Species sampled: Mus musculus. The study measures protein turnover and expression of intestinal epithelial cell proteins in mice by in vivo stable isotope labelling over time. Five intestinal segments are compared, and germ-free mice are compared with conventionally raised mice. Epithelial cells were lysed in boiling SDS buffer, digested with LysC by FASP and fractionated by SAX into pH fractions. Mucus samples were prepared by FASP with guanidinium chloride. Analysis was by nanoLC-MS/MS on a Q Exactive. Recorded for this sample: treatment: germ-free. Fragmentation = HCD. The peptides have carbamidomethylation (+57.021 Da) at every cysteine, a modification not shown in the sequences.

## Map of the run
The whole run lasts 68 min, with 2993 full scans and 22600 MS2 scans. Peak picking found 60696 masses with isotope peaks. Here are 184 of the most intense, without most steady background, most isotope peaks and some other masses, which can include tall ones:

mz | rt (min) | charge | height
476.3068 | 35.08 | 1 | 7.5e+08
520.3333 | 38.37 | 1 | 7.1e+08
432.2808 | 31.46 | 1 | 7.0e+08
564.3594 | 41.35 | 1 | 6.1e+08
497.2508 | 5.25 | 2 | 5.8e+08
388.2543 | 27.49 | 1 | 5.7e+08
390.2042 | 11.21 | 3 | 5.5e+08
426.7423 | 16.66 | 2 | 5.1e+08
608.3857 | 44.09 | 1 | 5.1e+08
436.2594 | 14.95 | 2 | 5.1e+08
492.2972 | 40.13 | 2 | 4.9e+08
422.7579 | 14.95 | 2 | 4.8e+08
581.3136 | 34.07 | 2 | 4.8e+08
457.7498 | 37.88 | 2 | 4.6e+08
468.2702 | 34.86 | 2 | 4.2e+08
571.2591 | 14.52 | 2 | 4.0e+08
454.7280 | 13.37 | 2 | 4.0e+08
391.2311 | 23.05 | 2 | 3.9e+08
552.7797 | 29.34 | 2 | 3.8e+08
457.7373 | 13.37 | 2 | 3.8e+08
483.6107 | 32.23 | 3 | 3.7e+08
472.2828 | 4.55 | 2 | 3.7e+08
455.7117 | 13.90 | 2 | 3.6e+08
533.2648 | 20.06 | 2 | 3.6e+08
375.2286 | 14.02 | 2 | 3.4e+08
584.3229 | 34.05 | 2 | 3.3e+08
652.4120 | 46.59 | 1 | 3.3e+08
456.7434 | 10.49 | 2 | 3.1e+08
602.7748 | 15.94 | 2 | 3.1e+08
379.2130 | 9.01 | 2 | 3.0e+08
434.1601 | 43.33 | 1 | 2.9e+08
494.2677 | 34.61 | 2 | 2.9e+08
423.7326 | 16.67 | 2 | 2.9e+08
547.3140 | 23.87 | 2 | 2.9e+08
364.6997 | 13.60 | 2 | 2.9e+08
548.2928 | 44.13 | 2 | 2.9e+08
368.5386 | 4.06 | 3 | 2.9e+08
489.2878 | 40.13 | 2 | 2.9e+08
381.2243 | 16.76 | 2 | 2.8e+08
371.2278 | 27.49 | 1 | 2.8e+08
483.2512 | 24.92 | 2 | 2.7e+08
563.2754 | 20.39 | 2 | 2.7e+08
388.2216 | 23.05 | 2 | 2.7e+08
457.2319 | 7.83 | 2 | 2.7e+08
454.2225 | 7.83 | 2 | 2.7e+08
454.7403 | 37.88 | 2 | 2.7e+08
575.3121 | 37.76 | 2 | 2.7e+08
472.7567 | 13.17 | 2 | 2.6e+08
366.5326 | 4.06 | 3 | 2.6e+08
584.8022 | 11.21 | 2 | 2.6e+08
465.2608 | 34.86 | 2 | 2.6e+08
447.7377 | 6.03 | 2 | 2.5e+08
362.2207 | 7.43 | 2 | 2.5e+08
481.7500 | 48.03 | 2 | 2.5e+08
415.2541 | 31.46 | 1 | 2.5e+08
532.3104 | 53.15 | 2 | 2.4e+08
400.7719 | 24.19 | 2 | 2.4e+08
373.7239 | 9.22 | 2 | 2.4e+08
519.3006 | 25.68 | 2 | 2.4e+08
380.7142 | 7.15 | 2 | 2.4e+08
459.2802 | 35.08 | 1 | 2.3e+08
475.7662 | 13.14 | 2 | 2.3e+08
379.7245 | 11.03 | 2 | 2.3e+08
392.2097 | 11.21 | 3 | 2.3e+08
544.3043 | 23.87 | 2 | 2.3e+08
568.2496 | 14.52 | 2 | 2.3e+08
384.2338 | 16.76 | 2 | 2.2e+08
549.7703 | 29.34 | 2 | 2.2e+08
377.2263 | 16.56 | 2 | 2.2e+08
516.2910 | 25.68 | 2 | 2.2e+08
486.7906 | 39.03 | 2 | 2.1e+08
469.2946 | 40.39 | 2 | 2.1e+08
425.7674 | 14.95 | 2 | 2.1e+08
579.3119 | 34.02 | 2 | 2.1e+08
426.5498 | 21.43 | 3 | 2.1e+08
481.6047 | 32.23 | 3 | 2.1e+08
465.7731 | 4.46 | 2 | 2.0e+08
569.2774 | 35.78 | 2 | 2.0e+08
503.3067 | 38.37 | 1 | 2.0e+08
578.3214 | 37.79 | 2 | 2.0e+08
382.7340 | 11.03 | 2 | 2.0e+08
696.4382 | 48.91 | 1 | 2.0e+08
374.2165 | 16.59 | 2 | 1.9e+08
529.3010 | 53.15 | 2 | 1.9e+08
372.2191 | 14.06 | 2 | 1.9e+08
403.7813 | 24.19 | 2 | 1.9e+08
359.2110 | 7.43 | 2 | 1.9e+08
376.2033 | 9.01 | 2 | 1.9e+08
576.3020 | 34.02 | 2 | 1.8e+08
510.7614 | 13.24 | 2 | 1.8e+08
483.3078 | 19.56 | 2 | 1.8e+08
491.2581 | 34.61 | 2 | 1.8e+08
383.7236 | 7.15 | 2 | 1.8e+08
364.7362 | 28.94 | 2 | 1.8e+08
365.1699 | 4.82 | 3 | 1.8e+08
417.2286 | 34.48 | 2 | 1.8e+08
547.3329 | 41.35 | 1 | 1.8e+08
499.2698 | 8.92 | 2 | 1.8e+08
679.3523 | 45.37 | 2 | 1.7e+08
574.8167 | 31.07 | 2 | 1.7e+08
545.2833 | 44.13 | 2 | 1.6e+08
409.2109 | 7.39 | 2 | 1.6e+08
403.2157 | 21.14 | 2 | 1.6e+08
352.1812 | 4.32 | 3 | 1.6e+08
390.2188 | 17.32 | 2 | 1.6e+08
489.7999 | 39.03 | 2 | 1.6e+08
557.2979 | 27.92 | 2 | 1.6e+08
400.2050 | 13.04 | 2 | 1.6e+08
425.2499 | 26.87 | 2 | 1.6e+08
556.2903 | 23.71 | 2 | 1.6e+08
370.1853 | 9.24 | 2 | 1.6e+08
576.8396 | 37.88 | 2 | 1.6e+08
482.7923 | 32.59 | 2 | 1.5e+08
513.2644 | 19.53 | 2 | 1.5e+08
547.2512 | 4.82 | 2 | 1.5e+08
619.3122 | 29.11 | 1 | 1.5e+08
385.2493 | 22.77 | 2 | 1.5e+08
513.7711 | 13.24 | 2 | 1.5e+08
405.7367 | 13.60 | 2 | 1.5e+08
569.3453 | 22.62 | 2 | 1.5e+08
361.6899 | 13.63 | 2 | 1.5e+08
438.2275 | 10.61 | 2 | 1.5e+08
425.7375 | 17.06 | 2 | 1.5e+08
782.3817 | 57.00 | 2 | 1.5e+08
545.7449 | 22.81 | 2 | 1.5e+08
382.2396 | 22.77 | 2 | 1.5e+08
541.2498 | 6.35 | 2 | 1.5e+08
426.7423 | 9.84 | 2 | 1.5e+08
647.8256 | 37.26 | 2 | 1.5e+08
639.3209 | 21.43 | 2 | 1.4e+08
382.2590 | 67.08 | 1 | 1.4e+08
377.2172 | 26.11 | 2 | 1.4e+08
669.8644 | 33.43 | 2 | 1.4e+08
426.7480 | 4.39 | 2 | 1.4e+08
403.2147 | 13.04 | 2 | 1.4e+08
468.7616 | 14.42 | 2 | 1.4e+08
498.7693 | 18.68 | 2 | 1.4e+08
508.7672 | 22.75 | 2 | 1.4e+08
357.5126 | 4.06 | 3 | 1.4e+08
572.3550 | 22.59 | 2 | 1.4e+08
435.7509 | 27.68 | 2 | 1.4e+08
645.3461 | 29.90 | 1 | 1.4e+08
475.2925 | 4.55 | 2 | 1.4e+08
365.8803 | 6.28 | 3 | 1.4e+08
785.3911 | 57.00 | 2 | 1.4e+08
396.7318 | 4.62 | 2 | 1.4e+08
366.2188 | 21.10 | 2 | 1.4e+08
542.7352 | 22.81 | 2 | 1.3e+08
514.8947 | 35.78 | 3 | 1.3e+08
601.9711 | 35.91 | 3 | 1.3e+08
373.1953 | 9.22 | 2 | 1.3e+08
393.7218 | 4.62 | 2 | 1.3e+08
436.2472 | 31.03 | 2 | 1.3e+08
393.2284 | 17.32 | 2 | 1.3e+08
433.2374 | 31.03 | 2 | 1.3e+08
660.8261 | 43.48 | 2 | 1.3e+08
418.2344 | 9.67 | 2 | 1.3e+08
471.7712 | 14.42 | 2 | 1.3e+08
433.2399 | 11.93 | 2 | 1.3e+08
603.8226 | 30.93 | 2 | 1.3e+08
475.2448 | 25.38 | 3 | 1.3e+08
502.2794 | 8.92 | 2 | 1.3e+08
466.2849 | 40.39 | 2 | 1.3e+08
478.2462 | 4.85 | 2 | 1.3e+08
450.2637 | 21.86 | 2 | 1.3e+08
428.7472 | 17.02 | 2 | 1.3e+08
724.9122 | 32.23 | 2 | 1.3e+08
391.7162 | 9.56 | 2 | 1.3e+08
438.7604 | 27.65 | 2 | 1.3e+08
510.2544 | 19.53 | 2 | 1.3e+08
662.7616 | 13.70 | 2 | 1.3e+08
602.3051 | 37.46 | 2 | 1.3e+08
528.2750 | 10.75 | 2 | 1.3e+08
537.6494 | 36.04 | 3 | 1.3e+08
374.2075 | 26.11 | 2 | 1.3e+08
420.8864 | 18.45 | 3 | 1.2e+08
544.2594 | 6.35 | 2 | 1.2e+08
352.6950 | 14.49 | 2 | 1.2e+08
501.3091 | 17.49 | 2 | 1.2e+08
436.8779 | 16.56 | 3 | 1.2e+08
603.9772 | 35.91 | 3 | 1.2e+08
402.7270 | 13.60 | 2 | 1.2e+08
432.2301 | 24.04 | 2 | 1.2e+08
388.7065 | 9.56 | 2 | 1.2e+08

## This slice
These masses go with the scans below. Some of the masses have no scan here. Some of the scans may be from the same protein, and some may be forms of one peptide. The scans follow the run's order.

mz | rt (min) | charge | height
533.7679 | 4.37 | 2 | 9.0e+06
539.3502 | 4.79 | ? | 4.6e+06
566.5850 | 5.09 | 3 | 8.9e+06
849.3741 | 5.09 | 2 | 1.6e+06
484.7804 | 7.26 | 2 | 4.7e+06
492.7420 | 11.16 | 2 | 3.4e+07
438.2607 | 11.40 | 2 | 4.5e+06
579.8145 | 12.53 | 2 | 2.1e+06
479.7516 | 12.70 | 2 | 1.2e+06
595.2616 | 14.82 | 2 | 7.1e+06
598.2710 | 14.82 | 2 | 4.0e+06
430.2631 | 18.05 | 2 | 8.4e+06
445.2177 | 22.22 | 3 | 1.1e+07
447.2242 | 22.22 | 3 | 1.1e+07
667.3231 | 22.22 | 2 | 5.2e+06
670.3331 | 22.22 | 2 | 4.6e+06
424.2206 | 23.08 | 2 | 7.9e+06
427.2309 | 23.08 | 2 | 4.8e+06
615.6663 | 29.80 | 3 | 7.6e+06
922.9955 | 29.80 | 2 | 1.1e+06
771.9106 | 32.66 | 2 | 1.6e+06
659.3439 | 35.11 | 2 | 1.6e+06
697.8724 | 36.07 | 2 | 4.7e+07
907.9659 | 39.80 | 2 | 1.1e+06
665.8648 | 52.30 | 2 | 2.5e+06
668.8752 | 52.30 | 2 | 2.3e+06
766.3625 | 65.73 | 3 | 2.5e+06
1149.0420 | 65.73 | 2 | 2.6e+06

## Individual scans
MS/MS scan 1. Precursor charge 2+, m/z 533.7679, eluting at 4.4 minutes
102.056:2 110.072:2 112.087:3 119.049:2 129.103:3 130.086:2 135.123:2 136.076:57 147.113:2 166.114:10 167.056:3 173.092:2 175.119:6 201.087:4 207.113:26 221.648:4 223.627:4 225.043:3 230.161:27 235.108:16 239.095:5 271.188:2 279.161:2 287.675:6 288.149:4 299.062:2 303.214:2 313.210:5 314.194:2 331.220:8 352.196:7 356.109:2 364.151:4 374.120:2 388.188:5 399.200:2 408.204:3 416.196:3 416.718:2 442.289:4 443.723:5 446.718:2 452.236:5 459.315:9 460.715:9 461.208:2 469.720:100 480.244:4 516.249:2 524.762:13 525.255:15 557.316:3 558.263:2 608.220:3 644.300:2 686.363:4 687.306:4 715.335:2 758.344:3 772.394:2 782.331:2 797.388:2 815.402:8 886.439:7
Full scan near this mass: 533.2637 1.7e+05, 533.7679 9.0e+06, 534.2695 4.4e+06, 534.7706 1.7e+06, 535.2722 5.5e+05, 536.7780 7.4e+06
Explained peaks:
136.076: imm Y
207.113: a2
235.108: b2
525.255: prec-NH3++
524.762: prec-H2O++
460.715: b7++
459.315: y3
815.402: y6-NH3
886.439: y7-NH3
352.196: y5++
287.675: y4++
313.210: int RR
443.723: y7-NH3++
452.236: y7++
364.151: b3
686.363: y5-NH3
442.289: y3-NH3
201.087: int AE
608.220: b5
129.103: y1-H2O
557.316: y4-NH3
112.087: imm R-NH3
408.204: y6-NH3++
303.214: y2
147.113: y1
130.086: y1-NH3
374.120: int EED
102.056: imm E
416.718: y6++
173.092: int AE-CO
279.161: y4-NH3++
356.109: int EED-H2O
Peptide: YAEEDRRK
Probability correct: 99%
Runners-up: nothing close
Protein: Stress-70 protein, mitochondrial (Hspa9, P38647)

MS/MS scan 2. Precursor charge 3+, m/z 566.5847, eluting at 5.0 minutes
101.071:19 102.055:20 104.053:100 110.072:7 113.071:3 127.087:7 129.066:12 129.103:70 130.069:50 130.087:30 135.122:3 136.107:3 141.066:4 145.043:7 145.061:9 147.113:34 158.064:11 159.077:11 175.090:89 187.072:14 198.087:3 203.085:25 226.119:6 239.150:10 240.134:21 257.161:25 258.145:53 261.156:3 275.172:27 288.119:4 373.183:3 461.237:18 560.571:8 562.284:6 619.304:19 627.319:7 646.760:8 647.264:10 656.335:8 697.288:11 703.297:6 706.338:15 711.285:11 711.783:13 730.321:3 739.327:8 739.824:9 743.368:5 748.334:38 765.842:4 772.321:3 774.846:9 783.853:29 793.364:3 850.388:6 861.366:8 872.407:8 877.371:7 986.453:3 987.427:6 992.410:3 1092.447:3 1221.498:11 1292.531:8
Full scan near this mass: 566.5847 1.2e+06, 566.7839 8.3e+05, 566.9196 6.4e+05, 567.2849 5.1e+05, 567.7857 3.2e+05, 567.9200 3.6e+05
Explained peaks:
104.053: imm M
175.090: a2
129.103: y1-H2O
258.145: y2-NH3
748.334: y15++
147.113: y1
130.087: y1-NH3
783.853: y16++
275.172: y2
203.085: b2
257.161: y2-H2O
102.055: imm E
619.304: y6
101.071: imm Q
461.237: y4
706.338: y7
187.072: int EG
159.077: int AS
145.061: int GS
774.846: y16-H2O++
739.824: y15-NH3++
739.327: y15-H2O++
850.388: y9
562.284: y5
141.066: int AS-H2O
288.119: int ASE
992.410: b10
373.183: int SER
793.364: y8
Peptide: MASEREGSGSSGTGEQK
Probability correct: 99%
Runners-up: nothing close
Protein: Stress-70 protein, mitochondrial (Hspa9, P38647)

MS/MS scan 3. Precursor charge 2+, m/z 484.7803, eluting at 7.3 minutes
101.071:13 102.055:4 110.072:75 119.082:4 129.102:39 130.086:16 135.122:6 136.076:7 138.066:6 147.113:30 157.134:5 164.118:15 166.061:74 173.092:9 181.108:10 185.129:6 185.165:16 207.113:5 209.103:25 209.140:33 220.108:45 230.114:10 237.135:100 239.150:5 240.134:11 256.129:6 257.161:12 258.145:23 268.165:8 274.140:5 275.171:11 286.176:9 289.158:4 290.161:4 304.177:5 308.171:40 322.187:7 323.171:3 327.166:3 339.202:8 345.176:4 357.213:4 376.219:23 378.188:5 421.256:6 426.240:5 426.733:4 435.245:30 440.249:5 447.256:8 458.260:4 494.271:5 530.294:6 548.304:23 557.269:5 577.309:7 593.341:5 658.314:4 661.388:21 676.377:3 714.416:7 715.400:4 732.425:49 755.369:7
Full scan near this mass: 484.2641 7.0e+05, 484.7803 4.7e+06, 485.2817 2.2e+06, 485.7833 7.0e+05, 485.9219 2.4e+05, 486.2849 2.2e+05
Explained peaks:
237.135: b2
110.072: imm H
732.425: y7
308.171: b3
129.102: y1-H2O
209.140: a2
435.245: y8++
147.113: y1
209.103: int HA
258.145: y2-NH3
376.219: y3
548.304: y5
661.388: y6
130.086: y1-NH3
101.071: imm Q
257.161: y2-H2O
275.171: y2
230.114: int TQ
181.108: int HA-CO
173.092: int TA
286.176: int AIT
447.256: y4
268.165: int AIT-H2O
714.416: y7-H2O
322.187: int HAI
421.256: b4
185.129: int AI
530.294: y5-H2O
256.129: int TAT-H2O
426.240: y8-H2O++
274.140: int TAT
157.134: int AI-CO
593.341: b6
426.733: y8-NH3++
357.213: int AITA
290.161: b3-H2O
715.400: y7-NH3
676.377: b7-H2O
Peptide: VHAITATQK
Probability correct: 99%
Runners-up: nothing close
Protein: Glyceraldehyde-3-phosphate dehydrogenase (Gapdh, P16858)

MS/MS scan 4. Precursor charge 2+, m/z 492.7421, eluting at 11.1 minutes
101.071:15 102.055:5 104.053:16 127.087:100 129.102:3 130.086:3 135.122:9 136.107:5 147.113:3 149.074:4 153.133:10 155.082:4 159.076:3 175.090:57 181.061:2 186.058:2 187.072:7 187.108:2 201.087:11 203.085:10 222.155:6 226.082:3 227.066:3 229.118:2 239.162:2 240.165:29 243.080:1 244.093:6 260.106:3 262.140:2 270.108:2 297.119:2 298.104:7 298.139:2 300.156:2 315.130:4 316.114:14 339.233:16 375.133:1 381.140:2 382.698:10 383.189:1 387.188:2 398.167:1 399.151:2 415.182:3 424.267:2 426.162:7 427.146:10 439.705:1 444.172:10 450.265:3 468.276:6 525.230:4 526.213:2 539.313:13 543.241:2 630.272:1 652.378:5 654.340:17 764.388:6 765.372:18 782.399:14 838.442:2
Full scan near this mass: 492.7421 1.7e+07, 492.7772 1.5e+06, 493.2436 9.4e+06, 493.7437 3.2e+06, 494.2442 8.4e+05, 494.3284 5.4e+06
Explained peaks:
175.090: a2
240.165: y2
765.372: y7-NH3
654.340: y6
339.233: y3
104.053: imm M
101.071: imm Q
316.114: int DAE
782.399: y7
539.313: y5
201.087: int AE
153.133: y1
203.085: b2
382.698: y7-H2O++
444.172: int QDAE
135.122: y1-H2O
187.072: int DA
298.104: int DAE-H2O
468.276: y4
764.388: y7-H2O
244.093: int QD
222.155: y2-H2O
102.055: imm E
136.107: y1-NH3
315.130: int QDA
450.265: y4-H2O
415.182: int DAEV
260.106: int MQ
159.076: int DA-CO
187.108: int VS
300.156: int AEV
229.118: int EV
387.188: int AEVS
383.189: y7-NH3++
375.133: int MQD
Peptide: AMQDAEVSK(+6)
Probability correct: 99%
Runners-up: nothing close
Protein: Stress-70 protein, mitochondrial (Hspa9, P38647)

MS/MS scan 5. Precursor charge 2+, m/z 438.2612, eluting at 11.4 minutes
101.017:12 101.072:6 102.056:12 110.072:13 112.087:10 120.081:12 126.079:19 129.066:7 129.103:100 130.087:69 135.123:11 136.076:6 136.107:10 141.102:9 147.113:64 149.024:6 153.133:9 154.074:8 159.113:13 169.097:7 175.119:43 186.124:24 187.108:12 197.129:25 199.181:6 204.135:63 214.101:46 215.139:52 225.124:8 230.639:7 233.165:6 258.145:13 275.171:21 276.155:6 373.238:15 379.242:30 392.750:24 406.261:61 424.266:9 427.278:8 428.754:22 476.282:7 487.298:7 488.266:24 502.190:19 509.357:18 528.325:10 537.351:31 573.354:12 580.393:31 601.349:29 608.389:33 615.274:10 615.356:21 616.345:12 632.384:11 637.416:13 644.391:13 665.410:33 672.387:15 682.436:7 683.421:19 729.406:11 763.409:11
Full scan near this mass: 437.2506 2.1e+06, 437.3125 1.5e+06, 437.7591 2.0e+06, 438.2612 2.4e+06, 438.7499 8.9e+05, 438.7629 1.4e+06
Explained peaks:
129.103: y1-H2O
130.087: y1-NH3
147.113: y1
204.135: y2
406.261: prec-CH4SO++
608.389: b6-CH4SO
665.410: b7-CH4SO
537.351: b5-CH4SO
601.349: b5
186.124: y2-H2O
488.266: b4
275.171: y3
672.387: b6
258.145: y3-NH3
644.391: a6
573.354: a5
187.108: y2-NH3
729.406: b7
112.087: imm R-NH3
424.266: b4-CH4SO
Peptide: M(ox)RALLAGK
Probability correct: 99%
Runners-up: nothing close
Protein: Stress-70 protein, mitochondrial (Hspa9, P38647)

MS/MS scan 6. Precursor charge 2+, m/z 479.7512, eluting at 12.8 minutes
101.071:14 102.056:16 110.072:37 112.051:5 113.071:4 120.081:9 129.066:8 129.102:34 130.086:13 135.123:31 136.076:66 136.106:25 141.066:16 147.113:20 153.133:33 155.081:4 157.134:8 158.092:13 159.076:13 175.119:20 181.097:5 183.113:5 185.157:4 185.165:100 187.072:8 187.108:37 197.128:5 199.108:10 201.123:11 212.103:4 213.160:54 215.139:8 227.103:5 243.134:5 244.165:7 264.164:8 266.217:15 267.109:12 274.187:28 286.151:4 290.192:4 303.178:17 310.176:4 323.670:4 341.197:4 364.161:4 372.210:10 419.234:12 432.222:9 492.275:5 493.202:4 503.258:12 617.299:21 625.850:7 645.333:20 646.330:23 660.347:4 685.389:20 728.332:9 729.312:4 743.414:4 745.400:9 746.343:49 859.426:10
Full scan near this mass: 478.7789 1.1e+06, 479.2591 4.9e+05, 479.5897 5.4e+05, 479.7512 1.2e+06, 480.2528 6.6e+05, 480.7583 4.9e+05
Explained peaks:
185.165: a2
213.160: b2
746.343: y7
617.299: y6
175.119: y1
303.178: y3
102.056: imm E
158.092: y1-NH3
503.258: y5
859.426: y8
432.222: y4
728.332: y7-H2O
729.312: y7-NH3
286.151: y3-NH3
Peptide: VLENAEGAR
Probability correct: 99%
Runners-up: nothing close
Protein: Stress-70 protein, mitochondrial (Hspa9, P38647)

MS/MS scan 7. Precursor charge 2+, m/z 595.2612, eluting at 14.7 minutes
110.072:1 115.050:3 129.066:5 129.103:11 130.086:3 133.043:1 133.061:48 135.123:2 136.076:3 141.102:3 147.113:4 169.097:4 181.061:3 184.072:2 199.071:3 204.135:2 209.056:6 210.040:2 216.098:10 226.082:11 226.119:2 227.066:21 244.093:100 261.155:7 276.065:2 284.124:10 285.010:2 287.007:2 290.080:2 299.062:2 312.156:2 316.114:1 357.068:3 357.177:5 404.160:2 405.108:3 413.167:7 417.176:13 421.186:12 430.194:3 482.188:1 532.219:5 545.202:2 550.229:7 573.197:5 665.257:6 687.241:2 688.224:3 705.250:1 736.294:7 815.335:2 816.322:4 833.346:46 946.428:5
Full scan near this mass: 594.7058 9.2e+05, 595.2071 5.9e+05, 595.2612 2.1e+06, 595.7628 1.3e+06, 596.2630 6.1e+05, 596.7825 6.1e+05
Explained peaks:
244.093: b2
833.346: y7
227.066: b2-NH3
417.176: y7++
421.186: y3
226.082: b2-H2O
129.103: y1-H2O
216.098: a2
284.124: int PAD
413.167: int PADE
550.229: y4
736.294: y6
261.155: y2
665.257: y5
357.177: b3
946.428: y8
573.197: int PADEC
532.219: y4-H2O
147.113: y1
816.322: y7-NH3
169.097: int PA
141.102: int PA-CO
130.086: y1-NH3
405.108: int DEC
815.335: y7-H2O
687.241: int PADECN
404.160: y3-NH3
290.080: int EC
133.043: imm C(cam)
316.114: int ADE
Peptide: DQLPADECNK
Probability correct: 99%
Runners-up: nothing close
Protein: Stress-70 protein, mitochondrial (Hspa9, P38647)

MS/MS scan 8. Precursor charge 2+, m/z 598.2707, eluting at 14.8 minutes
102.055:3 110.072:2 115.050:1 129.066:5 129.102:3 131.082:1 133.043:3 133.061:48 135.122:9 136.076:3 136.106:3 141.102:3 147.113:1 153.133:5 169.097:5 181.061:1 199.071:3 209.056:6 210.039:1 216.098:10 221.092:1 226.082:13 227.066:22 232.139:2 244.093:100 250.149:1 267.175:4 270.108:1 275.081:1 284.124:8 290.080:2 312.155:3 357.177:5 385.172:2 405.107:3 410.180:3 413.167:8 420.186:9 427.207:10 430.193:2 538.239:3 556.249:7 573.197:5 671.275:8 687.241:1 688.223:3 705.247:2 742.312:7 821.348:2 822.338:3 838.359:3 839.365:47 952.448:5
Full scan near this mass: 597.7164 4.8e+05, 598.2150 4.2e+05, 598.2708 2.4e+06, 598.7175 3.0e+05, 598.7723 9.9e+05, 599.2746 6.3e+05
Compared with scan 7, this peptide measures about 6.02 Da heavier. Shared peaks include that scan's b2 and b3. Moved by the same mass: scan 7's y1 to 153.133, y2 to 267.175, y3 to 427.207, y4 to 556.249, y5 to 671.275.
Explained peaks:
244.093: b2
839.365: y7
227.066: b2-NH3
226.082: b2-H2O
427.207: y3
216.098: a2
420.186: y7++
135.122: y1-H2O
671.275: y5
284.124: int PAD
413.167: int PADE
742.312: y6
556.249: y4
169.097: int PA
952.448: y8
573.197: int PADEC
153.133: y1
357.177: b3
267.175: y2
822.338: y7-NH3
141.102: int PA-CO
405.107: int DEC
136.106: y1-NH3
538.239: y4-H2O
133.043: imm C(cam)
102.055: imm E
410.180: y3-NH3
290.080: int EC
821.348: y7-H2O
275.081: int CN
250.149: y2-NH3
687.241: int PADECN
Peptide: DQLPADECNK(+6)
Probability correct: 99%
Runners-up: nothing close
Protein: Stress-70 protein, mitochondrial (Hspa9, P38647)

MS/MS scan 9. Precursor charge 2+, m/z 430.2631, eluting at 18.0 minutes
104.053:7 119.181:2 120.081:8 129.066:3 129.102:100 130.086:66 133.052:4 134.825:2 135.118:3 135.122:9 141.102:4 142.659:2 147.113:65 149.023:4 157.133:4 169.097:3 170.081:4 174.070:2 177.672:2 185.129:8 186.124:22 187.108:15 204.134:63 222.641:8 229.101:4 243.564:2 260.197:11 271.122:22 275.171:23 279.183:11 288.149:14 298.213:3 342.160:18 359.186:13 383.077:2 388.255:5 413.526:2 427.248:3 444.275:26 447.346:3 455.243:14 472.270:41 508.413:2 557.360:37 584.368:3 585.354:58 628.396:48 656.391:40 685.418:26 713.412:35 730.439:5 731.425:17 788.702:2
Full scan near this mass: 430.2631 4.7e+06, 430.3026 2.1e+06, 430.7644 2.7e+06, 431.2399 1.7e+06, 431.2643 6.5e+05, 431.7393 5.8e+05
Compared with scan 5, the neutral mass is about 16.00 Da lighter. Shared peaks include scan 5's y1, y2 and y3. Shifted by that mass: scan 5's b4 to 472.270, b5 to 585.354, b6 to 656.391, b7 to 713.412.
Explained peaks:
129.102: y1-H2O
130.086: y1-NH3
147.113: y1
204.134: y2
585.354: b5
628.396: a6
472.270: b4
656.391: b6
557.360: a5
713.412: b7
444.275: a4
685.418: a7
275.171: y3
186.124: y2-H2O
271.122: b2-NH3
342.160: b3-NH3
187.108: y2-NH3
288.149: b2
455.243: b4-NH3
359.186: b3
185.129: int AL
104.053: imm M
388.255: y4
157.133: int AL-CO
298.213: int ALL
129.066: int AG
Peptide: MRALLAGK
Probability correct: 99%
Runners-up: nothing close
Protein: Stress-70 protein, mitochondrial (Hspa9, P38647)

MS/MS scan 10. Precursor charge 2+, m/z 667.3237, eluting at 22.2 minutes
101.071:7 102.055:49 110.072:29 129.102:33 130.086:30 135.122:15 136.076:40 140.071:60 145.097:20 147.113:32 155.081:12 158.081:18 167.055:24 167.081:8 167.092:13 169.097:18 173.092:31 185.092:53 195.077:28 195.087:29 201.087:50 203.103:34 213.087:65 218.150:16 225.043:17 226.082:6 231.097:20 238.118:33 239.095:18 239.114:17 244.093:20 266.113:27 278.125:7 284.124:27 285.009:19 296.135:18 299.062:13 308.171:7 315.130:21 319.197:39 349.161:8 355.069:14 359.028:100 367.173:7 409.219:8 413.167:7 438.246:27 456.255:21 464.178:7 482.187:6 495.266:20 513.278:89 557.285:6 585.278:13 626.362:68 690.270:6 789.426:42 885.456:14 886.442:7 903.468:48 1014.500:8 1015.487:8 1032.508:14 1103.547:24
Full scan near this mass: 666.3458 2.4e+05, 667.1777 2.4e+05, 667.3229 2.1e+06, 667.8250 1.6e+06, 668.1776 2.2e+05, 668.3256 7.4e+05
Explained peaks:
513.278: y5
626.362: y6
213.087: b2-H2O
201.087: int AE
102.055: a1
903.468: y8
789.426: y7
136.076: imm Y
319.197: y3
203.103: a2
129.102: y1-H2O
147.113: y1
173.092: int TA
130.086: y1-NH3
110.072: imm H
195.087: int GH
284.124: b3-H2O
438.246: y4-H2O
1103.547: y10
456.255: y4
315.130: int AEN
145.097: int TA-CO
495.266: y5-H2O
231.097: b2
244.093: int EN
296.135: int GHT
239.114: int HT
218.150: y2
885.456: y8-H2O
1032.508: y9
167.092: int GH-CO
155.081: int TA-H2O
409.219: int LGHT
1015.487: y9-NH3
1014.500: y9-H2O
308.171: int LGH
886.442: y8-NH3
367.173: int GHTA
278.125: int GHT-H2O
413.167: b4-H2O
690.270: b6-H2O
226.082: int EN-H2O
Peptide: ETAENYLGHTAK
Probability correct: 99%
Runners-up: nothing close
Protein: Stress-70 protein, mitochondrial (Hspa9, P38647)

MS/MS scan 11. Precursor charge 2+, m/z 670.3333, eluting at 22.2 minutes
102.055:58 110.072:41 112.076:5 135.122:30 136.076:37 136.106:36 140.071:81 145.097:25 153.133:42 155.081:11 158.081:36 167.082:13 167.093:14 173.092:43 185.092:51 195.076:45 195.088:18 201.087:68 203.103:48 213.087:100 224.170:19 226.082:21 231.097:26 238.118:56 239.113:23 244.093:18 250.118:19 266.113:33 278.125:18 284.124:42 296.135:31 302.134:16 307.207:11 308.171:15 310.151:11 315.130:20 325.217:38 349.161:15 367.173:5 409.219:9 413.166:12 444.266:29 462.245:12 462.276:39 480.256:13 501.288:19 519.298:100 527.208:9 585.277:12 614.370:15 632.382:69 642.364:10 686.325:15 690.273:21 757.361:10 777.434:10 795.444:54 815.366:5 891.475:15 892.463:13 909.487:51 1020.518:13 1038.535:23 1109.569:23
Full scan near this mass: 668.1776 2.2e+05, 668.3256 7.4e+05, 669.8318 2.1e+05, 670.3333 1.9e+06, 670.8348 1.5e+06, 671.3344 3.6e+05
Against scan 10, the neutral mass is about 6.02 Da heavier. Recurring here: that scan's b2. Moved by the same mass: scan 10's y1 to 153.133, y2 to 224.170, y3 to 325.217, y4 to 462.276, y5 to 519.298.
Explained peaks:
213.087: b2-H2O
519.298: y5
632.382: y6
201.087: int AE
102.055: a1
795.444: y7
909.487: y8
203.103: a2
173.092: int TA
284.124: b3-H2O
153.133: y1
110.072: imm H
462.276: y4
325.217: y3
136.076: imm Y
136.106: y1-NH3
296.135: int GHT
135.122: y1-H2O
444.266: y4-H2O
231.097: b2
145.097: int TA-CO
1109.569: y10
239.113: int HT
1038.535: y9
226.082: int EN-H2O
690.273: b6-H2O
315.130: int AEN
501.288: y5-H2O
224.170: y2
195.088: int GH
278.125: int GHT-H2O
244.093: int EN
302.134: b3
614.370: y6-H2O
891.475: y8-H2O
308.171: int LGH
167.093: int GH-CO
1020.518: y9-H2O
892.463: y8-NH3
413.166: b4-H2O
310.151: int HTA
155.081: int TA-H2O
307.207: y3-H2O
777.434: y7-H2O
409.219: int LGHT
527.208: b5-H2O
367.173: int GHTA
Peptide: ETAENYLGHTAK(+6)
Probability correct: 99%
Runners-up: nothing close
Protein: Stress-70 protein, mitochondrial (Hspa9, P38647)

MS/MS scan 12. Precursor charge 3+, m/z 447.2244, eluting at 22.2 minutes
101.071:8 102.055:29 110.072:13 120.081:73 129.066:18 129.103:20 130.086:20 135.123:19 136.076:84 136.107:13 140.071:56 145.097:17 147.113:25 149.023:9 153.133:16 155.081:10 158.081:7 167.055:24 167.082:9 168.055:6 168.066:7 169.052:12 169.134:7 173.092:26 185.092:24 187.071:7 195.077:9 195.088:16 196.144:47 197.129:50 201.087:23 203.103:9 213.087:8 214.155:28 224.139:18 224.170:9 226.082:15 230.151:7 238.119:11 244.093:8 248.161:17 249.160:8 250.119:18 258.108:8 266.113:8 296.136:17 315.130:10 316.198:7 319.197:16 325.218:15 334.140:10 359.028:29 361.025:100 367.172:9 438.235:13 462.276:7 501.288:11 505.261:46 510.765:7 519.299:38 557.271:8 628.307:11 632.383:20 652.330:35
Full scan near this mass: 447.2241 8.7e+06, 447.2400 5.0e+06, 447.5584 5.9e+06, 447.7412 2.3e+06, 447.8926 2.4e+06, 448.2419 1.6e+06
The same neutral mass as scan 11, in a different charge state and at about the same time. Recurring here: that scan's y1, y2, y3, y4, y5 and y6.
Explained peaks:
136.076: imm Y
519.299: y5
102.055: a1
632.383: y6
135.123: y1-H2O
296.136: int GHT
153.133: y1
325.218: y3
136.107: y1-NH3
110.072: imm H
501.288: y5-H2O
315.130: int AEN
203.103: a2
367.172: int GHTA
224.170: y2
213.087: b2-H2O
510.765: y9-H2O++
462.276: y4
Peptide: ETAENYLGHTAK(+6)
Probability correct: 95%
Runners-up: nothing close
Protein: Stress-70 protein, mitochondrial (Hspa9, P38647)

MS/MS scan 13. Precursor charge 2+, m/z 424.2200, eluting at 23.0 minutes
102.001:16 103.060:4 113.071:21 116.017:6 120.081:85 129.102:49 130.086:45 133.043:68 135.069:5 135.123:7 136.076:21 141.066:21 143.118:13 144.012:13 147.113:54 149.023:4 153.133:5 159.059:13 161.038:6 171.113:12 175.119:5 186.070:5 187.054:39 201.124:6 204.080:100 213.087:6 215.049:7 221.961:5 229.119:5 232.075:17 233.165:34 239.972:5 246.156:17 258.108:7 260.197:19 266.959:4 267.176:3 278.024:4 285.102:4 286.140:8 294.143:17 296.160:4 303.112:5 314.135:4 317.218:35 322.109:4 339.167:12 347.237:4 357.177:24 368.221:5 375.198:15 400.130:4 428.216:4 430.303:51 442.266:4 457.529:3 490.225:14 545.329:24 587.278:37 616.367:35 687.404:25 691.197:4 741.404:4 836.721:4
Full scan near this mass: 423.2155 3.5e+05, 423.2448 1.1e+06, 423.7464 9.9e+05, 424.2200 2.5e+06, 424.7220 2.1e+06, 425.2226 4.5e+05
Explained peaks:
204.080: a2
133.043: a1
147.113: y1
430.303: y4
129.102: y1-H2O
130.086: y1-NH3
616.367: y6
317.218: y3
687.404: y7
545.329: y5
357.177: int ADLG
260.197: y2
232.075: b2
143.118: int LG-CO
171.113: int LG
286.140: int DLG
258.108: int AAD
201.124: int DL-CO
303.112: b3
229.119: int DL
400.130: b4-H2O
285.102: b3-H2O
Peptide: CAADLGLK
Probability correct: 99%
Runners-up: nothing close
Protein: Adenosine 5'-monophosphoramidase HINT1 (Hint1, P70349)

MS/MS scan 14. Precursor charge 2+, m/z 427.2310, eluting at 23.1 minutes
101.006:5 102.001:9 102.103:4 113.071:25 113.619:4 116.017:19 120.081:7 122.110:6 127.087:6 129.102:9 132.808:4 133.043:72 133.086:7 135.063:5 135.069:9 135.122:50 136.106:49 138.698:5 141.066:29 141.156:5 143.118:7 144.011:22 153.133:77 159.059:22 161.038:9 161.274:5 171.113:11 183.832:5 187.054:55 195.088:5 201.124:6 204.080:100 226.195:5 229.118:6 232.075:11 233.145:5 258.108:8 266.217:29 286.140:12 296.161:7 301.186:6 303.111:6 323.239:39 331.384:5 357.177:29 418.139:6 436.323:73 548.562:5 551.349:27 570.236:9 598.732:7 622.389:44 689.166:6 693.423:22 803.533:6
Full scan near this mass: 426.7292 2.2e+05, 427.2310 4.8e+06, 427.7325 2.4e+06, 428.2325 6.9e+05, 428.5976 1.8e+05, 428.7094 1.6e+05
Against scan 13, this peptide measures about 6.02 Da heavier. The peaks in common include that scan's b2 and b3. Shifted by that mass: scan 13's y1 to 153.133, y2 to 266.217, y3 to 323.239, y4 to 436.323, y5 to 551.349.
Explained peaks:
204.080: a2
153.133: y1
436.323: y4
133.043: a1
135.122: y1-H2O
136.106: y1-NH3
622.389: y6
323.239: y3
357.177: int ADLG
266.217: y2
551.349: y5
693.423: y7
286.140: int DLG
232.075: b2
171.113: int LG
570.236: b6-H2O
258.108: int AAD
143.118: int LG-CO
303.111: b3
418.139: b4
229.118: int DL
201.124: int DL-CO
Peptide: CAADLGLK(+6)
Probability correct: 99%
Runners-up: nothing close
Protein: Adenosine 5'-monophosphoramidase HINT1 (Hint1, P70349)

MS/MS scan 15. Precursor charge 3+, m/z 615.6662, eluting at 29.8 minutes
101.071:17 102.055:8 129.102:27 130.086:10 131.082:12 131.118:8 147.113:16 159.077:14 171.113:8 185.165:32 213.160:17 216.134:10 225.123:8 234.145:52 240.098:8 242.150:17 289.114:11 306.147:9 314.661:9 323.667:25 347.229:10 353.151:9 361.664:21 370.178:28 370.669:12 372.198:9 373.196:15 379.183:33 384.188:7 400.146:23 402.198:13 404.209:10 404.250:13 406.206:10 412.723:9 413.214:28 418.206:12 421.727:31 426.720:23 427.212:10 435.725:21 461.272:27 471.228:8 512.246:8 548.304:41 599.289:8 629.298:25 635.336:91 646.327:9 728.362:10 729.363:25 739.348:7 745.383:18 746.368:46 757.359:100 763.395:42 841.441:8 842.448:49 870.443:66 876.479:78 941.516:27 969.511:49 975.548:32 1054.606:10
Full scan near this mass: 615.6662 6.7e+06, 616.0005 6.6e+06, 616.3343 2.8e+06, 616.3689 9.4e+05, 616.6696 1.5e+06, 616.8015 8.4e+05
Explained peaks:
757.359: b7
635.336: y7
876.479: y9
870.443: b8
234.145: y2
842.448: a8
969.511: b9
746.368: y8-NH3
763.395: y8
548.304: y6
379.183: b7++
185.165: int IV-CO
975.548: y10
370.178: b7-H2O++
941.516: a9
461.272: y5
129.102: y1-H2O
729.363: a7
629.298: b6
426.720: b8-H2O++
435.725: b8++
745.383: y8-H2O
101.071: imm Q
242.150: int QI
213.160: int IV
147.113: y1
373.196: y8-H2O++
159.077: b2
404.250: y4
131.082: a2
370.669: b7-NH3++
289.114: int SSGG
347.229: y3
130.086: y1-NH3
427.212: b8-NH3++
216.134: y2-H2O
372.198: b4
306.147: b6-H2O++
171.113: int GL
471.228: int GREQ
102.055: imm E
739.348: b7-H2O
Peptide: GTGREQQIVIQSSGGLSK
Probability correct: 99%
Runners-up: nothing close
Protein: Stress-70 protein, mitochondrial (Hspa9, P38647)

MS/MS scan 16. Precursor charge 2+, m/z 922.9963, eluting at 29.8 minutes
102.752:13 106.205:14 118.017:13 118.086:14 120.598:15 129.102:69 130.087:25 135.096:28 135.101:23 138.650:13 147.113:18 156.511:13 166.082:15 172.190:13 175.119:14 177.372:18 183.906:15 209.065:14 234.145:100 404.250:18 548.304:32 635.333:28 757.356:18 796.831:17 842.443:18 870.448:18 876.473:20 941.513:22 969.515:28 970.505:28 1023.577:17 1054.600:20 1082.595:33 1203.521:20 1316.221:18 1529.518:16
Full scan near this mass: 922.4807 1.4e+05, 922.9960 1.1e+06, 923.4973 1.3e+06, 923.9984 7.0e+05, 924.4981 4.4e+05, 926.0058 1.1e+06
Same neutral mass as scan 15, at another charge and at about the same time. Shared peaks include scan 15's b8, b9, y1, y2, y4, y6, y7 and y9.
Explained peaks:
234.145: y2
129.102: y1-H2O
1082.595: b10
548.304: y6
635.333: y7
969.515: b9
130.087: y1-NH3
941.513: a9
1054.600: a10
876.473: y9
404.250: y4
147.113: y1
842.443: a8
870.448: b8
757.356: b7
Peptide: GTGREQQIVIQSSGGLSK
Probability correct: 99%
Runners-up: nothing close
Protein: Stress-70 protein, mitochondrial (Hspa9, P38647)

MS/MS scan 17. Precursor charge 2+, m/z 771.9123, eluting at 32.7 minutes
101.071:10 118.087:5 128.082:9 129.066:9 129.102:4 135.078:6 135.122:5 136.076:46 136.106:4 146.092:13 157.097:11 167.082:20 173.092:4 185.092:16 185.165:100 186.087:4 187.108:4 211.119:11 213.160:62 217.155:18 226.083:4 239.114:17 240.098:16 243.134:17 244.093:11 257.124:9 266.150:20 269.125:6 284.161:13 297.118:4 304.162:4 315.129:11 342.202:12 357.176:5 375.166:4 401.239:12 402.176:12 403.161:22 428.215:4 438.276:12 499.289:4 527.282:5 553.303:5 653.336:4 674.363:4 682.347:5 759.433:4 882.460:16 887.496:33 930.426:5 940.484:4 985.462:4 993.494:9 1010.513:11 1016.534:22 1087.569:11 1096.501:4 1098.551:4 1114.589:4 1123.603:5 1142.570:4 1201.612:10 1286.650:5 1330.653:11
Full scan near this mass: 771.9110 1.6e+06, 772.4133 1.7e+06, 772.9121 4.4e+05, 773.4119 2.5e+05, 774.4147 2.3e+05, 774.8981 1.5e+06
Compared with scan 6, the neutral mass is about 584.32 Da heavier. The peaks in common include scan 6's b2. Moved by the same mass: that scan's y1 to 759.433 (y7 here), y3 to 887.496 (y9 here), y4 to 1016.534 (y10 here), y5 to 1087.569 (y11 here), y6 to 1201.612 (y12 here).
Explained peaks:
185.165: a2
213.160: b2
887.496: y9
1016.534: y10
167.082: int PS-H2O
266.150: int PSV-H2O
217.155: y2
243.134: int LE
185.092: int PS
284.161: int PSV
342.202: b3
401.239: y4
157.097: int PS-CO
1330.653: y13
244.093: int EN
1087.569: y11
315.129: int ENA
1201.612: y12
101.071: int GA-CO
129.066: int GA
527.282: b5
357.176: int LEN
118.087: y1
297.118: int ENA-H2O
1142.570: b11
187.108: int SV
1114.589: a11
499.289: a5
186.087: int NA
759.433: y7
226.083: int EN-H2O
428.215: int LENA
940.484: b9
Peptide: VLENAEGARTTPSVV
Probability correct: 99%
Runners-up: nothing close
Protein: Stress-70 protein, mitochondrial (Hspa9, P38647)

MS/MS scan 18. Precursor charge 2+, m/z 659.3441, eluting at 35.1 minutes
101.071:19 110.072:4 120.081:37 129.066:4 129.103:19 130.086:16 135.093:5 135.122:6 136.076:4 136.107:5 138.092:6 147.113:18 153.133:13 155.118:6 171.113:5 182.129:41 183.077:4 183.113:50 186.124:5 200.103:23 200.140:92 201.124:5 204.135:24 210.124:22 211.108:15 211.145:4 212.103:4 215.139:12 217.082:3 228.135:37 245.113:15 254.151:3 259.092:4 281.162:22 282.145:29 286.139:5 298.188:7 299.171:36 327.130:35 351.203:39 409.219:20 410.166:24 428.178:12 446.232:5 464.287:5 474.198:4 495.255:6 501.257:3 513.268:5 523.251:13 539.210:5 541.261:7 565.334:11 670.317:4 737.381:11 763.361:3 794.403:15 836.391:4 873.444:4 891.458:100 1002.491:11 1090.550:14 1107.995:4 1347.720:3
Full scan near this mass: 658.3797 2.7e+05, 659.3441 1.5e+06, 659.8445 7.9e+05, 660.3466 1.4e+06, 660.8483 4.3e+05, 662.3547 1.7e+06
Explained peaks:
891.458: y9
200.140: a2
351.203: y3
228.135: b2
120.081: imm F
299.171: b3
327.130: int PGGD
282.145: b3-NH3
204.135: y2
200.103: int AQ
210.124: b2-H2O
281.162: b3-H2O
409.219: b4-H2O
129.103: y1-H2O
101.071: a1
147.113: y1
130.086: y1-NH3
211.108: b2-NH3
794.403: y8
1090.550: y11
215.139: int TI
428.178: int PGGDT
565.334: y5
1002.491: y10-NH3
737.381: y7
541.261: int PGGDTI
446.232: y9++
171.113: int VA
186.124: y2-H2O
464.287: y4
836.391: b9-H2O
873.444: y9-H2O
212.103: int PGG
217.082: int DT
501.257: y10-H2O++
Peptide: QVAQPGGDTIFGK
Probability correct: 99%
Runners-up: nothing close
Protein: Adenosine 5'-monophosphoramidase HINT1 (Hint1, P70349)

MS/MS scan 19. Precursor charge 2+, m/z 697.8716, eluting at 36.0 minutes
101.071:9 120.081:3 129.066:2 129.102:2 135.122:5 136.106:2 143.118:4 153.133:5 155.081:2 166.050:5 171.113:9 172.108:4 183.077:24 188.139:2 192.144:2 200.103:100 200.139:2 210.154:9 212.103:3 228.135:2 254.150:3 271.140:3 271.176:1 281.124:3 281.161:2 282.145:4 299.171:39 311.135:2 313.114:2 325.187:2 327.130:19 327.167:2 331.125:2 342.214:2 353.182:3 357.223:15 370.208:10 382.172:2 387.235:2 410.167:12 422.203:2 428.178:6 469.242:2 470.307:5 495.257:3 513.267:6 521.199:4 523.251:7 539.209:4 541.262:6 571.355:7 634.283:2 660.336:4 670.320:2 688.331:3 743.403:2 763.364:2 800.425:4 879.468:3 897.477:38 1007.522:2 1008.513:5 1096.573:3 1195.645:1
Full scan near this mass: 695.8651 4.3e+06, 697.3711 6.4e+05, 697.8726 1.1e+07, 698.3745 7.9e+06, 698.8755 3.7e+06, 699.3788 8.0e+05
Explained peaks:
200.103: b2
299.171: b3
897.477: y9
183.077: b2-NH3
327.130: int PGGD
357.223: y3
370.208: b4
101.071: imm Q
210.154: y2
171.113: int VA
571.355: y5
541.262: int PGGDTI
428.178: int PGGDT
513.267: y10++
135.122: y1-H2O
1008.513: y10-NH3
153.133: y1
470.307: y4
143.118: int VA-CO
282.145: b3-NH3
800.425: y8
172.108: a2
212.103: int PGG
353.182: b4-NH3
1096.573: y11
120.081: imm F
879.468: y9-H2O
155.081: int PG
743.403: y7
192.144: y2-H2O
200.139: int QV-CO
281.161: b3-H2O
136.106: y1-NH3
342.214: a4
1007.522: y10-H2O
331.125: int GGDT
228.135: int QV
1195.645: y12
271.176: a3
Peptide: AQVAQPGGDTIFGK(+6)
Probability correct: 99%
Runners-up: nothing close
Protein: Adenosine 5'-monophosphoramidase HINT1 (Hint1, P70349)

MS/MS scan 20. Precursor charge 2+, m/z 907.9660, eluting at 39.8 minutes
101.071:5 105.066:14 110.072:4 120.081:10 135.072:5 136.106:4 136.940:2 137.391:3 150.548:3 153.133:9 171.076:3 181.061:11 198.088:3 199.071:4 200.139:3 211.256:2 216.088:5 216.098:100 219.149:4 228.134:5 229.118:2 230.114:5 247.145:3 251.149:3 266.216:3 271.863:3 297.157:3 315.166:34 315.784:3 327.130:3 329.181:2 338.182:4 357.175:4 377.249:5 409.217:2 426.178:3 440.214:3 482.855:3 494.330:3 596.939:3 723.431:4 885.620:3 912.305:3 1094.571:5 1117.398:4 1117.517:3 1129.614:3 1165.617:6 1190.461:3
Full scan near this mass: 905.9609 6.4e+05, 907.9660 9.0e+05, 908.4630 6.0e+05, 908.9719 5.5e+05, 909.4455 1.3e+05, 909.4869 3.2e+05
Explained peaks:
216.098: b2
315.166: b3
120.081: imm F
153.133: y1
1165.617: y11
1094.571: y10
228.134: int QV
101.071: imm Q
377.249: y3-H2O
230.114: int QT
136.106: y1-NH3
723.431: y6
199.071: b2-NH3
219.149: int VF-CO
357.175: int QVE
247.145: int VF
494.330: y4
266.216: y2
200.139: int QV-CO
198.088: b2-H2O
297.157: b3-H2O
229.118: int VE
329.181: int TQV
Peptide: SQVFSTAADGQTQVEIK(+6)
Probability correct: 99%
Runners-up: nothing close
Protein: Stress-70 protein, mitochondrial (Hspa9, P38647)

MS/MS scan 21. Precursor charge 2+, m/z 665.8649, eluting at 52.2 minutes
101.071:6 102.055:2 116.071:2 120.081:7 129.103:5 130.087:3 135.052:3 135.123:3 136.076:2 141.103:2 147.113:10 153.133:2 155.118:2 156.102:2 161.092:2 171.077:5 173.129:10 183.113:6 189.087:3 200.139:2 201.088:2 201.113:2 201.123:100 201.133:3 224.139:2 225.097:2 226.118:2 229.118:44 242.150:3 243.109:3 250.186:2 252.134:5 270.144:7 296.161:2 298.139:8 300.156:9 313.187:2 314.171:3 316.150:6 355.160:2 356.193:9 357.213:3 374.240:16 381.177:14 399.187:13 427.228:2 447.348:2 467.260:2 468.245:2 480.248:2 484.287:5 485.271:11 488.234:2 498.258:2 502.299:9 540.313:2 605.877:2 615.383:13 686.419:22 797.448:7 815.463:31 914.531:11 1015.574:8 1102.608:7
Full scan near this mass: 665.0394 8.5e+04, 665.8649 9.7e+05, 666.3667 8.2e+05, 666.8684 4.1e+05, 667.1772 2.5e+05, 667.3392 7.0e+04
Explained peaks:
201.123: a2
229.118: b2
815.463: y7
686.419: y6
374.240: y3
615.383: y5
399.187: b4-H2O
914.531: y8
485.271: y4-NH3
147.113: y1
300.156: int VEA
502.299: y4
356.193: int LQN
298.139: b3-H2O
1015.574: y9
1102.608: y10
797.448: y7-H2O
101.071: imm Q
316.150: b3
171.077: int ST-H2O
129.103: y1-H2O
484.287: y4-H2O
189.087: int ST
357.213: y3-NH3
243.109: int QN
242.150: int LQ
130.087: y1-NH3
314.171: int EAL
296.161: int EAL-H2O
102.055: imm E
313.187: int ALQ
498.258: b5-H2O
427.228: int ALQN
161.092: int ST-CO
201.088: int EA
Peptide: DLSTVEALQNLK
Probability correct: 99%
Runners-up: nothing close
Protein: Acidic leucine-rich nuclear phosphoprotein 32 family member E (Anp32e, P97822)

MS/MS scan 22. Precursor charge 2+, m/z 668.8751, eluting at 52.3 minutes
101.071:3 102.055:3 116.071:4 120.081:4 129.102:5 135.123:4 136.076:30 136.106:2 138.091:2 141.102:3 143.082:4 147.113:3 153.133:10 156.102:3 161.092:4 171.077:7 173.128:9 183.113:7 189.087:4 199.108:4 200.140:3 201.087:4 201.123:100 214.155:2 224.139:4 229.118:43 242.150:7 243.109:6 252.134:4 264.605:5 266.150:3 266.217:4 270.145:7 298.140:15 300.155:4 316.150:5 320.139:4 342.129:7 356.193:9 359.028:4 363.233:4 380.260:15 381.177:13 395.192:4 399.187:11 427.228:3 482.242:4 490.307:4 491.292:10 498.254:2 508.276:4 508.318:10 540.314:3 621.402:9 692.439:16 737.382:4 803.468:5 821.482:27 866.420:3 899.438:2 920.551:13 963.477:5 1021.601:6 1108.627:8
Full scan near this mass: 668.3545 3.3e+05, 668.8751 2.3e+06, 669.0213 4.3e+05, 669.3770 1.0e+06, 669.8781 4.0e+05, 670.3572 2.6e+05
Compared with scan 21, this peptide measures about 6.02 Da heavier. Shared peaks include scan 21's b2 and b3. Shifted by that mass: that scan's y1 to 153.133, y3 to 380.260, y4 to 508.318, y5 to 621.402, y6 to 692.439.
Explained peaks:
201.123: a2
229.118: b2
821.482: y7
692.439: y6
298.140: b3-H2O
380.260: y3
920.551: y8
399.187: b4-H2O
508.318: y4
153.133: y1
491.292: y4-NH3
621.402: y5
356.193: int LQN
1108.627: y10
242.150: int LQ
171.077: int ST-H2O
243.109: int QN
1021.601: y9
316.150: b3
803.468: y7-H2O
490.307: y4-H2O
189.087: int ST
300.155: int VEA
161.092: int ST-CO
363.233: y3-NH3
135.123: y1-H2O
266.217: y2
201.087: int EA
427.228: int ALQN
102.055: imm E
101.071: imm Q
498.254: b5-H2O
136.106: y1-NH3
214.155: int LQ-CO
Peptide: DLSTVEALQNLK(+6)
Probability correct: 99%
Runners-up: nothing close
Protein: Acidic leucine-rich nuclear phosphoprotein 32 family member E (Anp32e, P97822)

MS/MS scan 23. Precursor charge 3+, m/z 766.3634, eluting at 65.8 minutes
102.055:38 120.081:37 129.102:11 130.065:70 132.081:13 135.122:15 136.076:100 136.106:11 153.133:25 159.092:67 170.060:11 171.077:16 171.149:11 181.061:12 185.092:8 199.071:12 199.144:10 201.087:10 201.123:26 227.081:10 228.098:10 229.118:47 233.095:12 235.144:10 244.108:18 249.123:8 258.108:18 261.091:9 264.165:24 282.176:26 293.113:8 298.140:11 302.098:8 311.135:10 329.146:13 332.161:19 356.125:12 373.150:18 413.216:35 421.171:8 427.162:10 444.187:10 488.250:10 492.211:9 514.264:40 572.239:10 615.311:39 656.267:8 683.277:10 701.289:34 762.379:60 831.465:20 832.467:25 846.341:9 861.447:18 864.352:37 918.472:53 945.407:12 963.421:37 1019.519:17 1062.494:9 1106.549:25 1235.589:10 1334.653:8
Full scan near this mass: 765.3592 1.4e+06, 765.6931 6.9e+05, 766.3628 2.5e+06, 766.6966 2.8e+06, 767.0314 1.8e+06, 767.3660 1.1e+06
Explained peaks:
136.076: imm Y
159.092: imm W
762.379: y6
918.472: y8
229.118: int VE
514.264: y4
615.311: y5
102.055: imm E
864.352: b8
120.081: imm F
963.421: b9
413.216: y3
701.289: b7
282.176: y2
201.123: int VE-CO
153.133: y1
1106.549: y10
264.165: y2-H2O
244.108: b2
861.447: y7
258.108: int GEA
373.150: b3
1019.519: y9
135.122: y1-H2O
329.146: int EAGA
945.407: b9-H2O
233.095: int TM
136.106: y1-NH3
171.149: int VV-CO
1235.589: y11
683.277: b7-H2O
201.087: int EA
199.144: int VV
444.187: b4
1062.494: b10
261.091: int ME
846.341: b8-H2O
249.123: y4-NH3++
1334.653: y12
293.113: int EY
421.171: int GAEY
Peptide: WGEAGAEYVVESTGVFTTMEK(+6)
Probability correct: 99%
Runners-up: nothing close
Protein: Glyceraldehyde-3-phosphate dehydrogenase (Gapdh, P16858)

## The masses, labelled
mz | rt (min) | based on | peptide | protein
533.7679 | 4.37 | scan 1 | YAEEDRRK | Hspa9
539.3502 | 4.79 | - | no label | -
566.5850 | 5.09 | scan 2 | MASEREGSGSSGTGEQK | Hspa9
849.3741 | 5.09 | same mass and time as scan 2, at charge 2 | MASEREGSGSSGTGEQK | Hspa9
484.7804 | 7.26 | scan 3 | VHAITATQK | Gapdh
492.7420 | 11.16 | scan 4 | AMQDAEVSK(+6) | Hspa9
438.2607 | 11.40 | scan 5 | M(ox)RALLAGK | Hspa9
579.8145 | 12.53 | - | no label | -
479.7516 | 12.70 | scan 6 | VLENAEGAR | Hspa9
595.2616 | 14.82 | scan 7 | DQLPADECNK | Hspa9
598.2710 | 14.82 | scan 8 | DQLPADECNK(+6) | Hspa9
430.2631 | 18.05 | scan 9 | MRALLAGK | Hspa9
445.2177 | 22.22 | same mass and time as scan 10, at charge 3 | ETAENYLGHTAK | Hspa9
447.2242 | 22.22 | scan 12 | ETAENYLGHTAK(+6) | Hspa9
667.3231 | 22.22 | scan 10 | ETAENYLGHTAK | Hspa9
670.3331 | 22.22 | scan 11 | ETAENYLGHTAK(+6) | Hspa9
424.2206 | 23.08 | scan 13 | CAADLGLK | Hint1
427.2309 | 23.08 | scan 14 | CAADLGLK(+6) | Hint1
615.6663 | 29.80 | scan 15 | GTGREQQIVIQSSGGLSK | Hspa9
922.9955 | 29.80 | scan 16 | GTGREQQIVIQSSGGLSK | Hspa9
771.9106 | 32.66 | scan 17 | VLENAEGARTTPSVV | Hspa9
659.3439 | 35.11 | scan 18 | QVAQPGGDTIFGK | Hint1
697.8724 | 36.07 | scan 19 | AQVAQPGGDTIFGK(+6) | Hint1
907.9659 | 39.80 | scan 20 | SQVFSTAADGQTQVEIK(+6) | Hspa9
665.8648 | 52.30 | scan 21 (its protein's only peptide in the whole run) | DLSTVEALQNLK | Anp32e (rests on one peptide)
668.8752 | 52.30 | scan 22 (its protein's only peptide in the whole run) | DLSTVEALQNLK(+6) | Anp32e (rests on one peptide)
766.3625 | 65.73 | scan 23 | WGEAGAEYVVESTGVFTTMEK(+6) | Gapdh
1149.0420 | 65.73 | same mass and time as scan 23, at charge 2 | WGEAGAEYVVESTGVFTTMEK(+6) | Gapdh

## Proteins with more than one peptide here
- Scans 1, 2, 4, 5, 6, 7, 8, 9, 10, 11, 12, 15, 16, 17 and 20: 10 peptides of Stress-70 protein, mitochondrial (Hspa9, P38647). These scans cover residues 77-91, 176-187, 369-377, 469-485, 538-555, 568-575, 601-610, 618-625 and 655-671 of its 679 residues.
- Scans 3 and 23: 2 peptides of Glyceraldehyde-3-phosphate dehydrogenase (Gapdh, P16858). These scans cover residues 85-105 and 176-184 of its 333 residues.
- Scans 13, 14, 18 and 19: 3 peptides of Adenosine 5'-monophosphoramidase HINT1 (Hint1, P70349). These scans cover residues 8-21 and 84-91 of its 126 residues.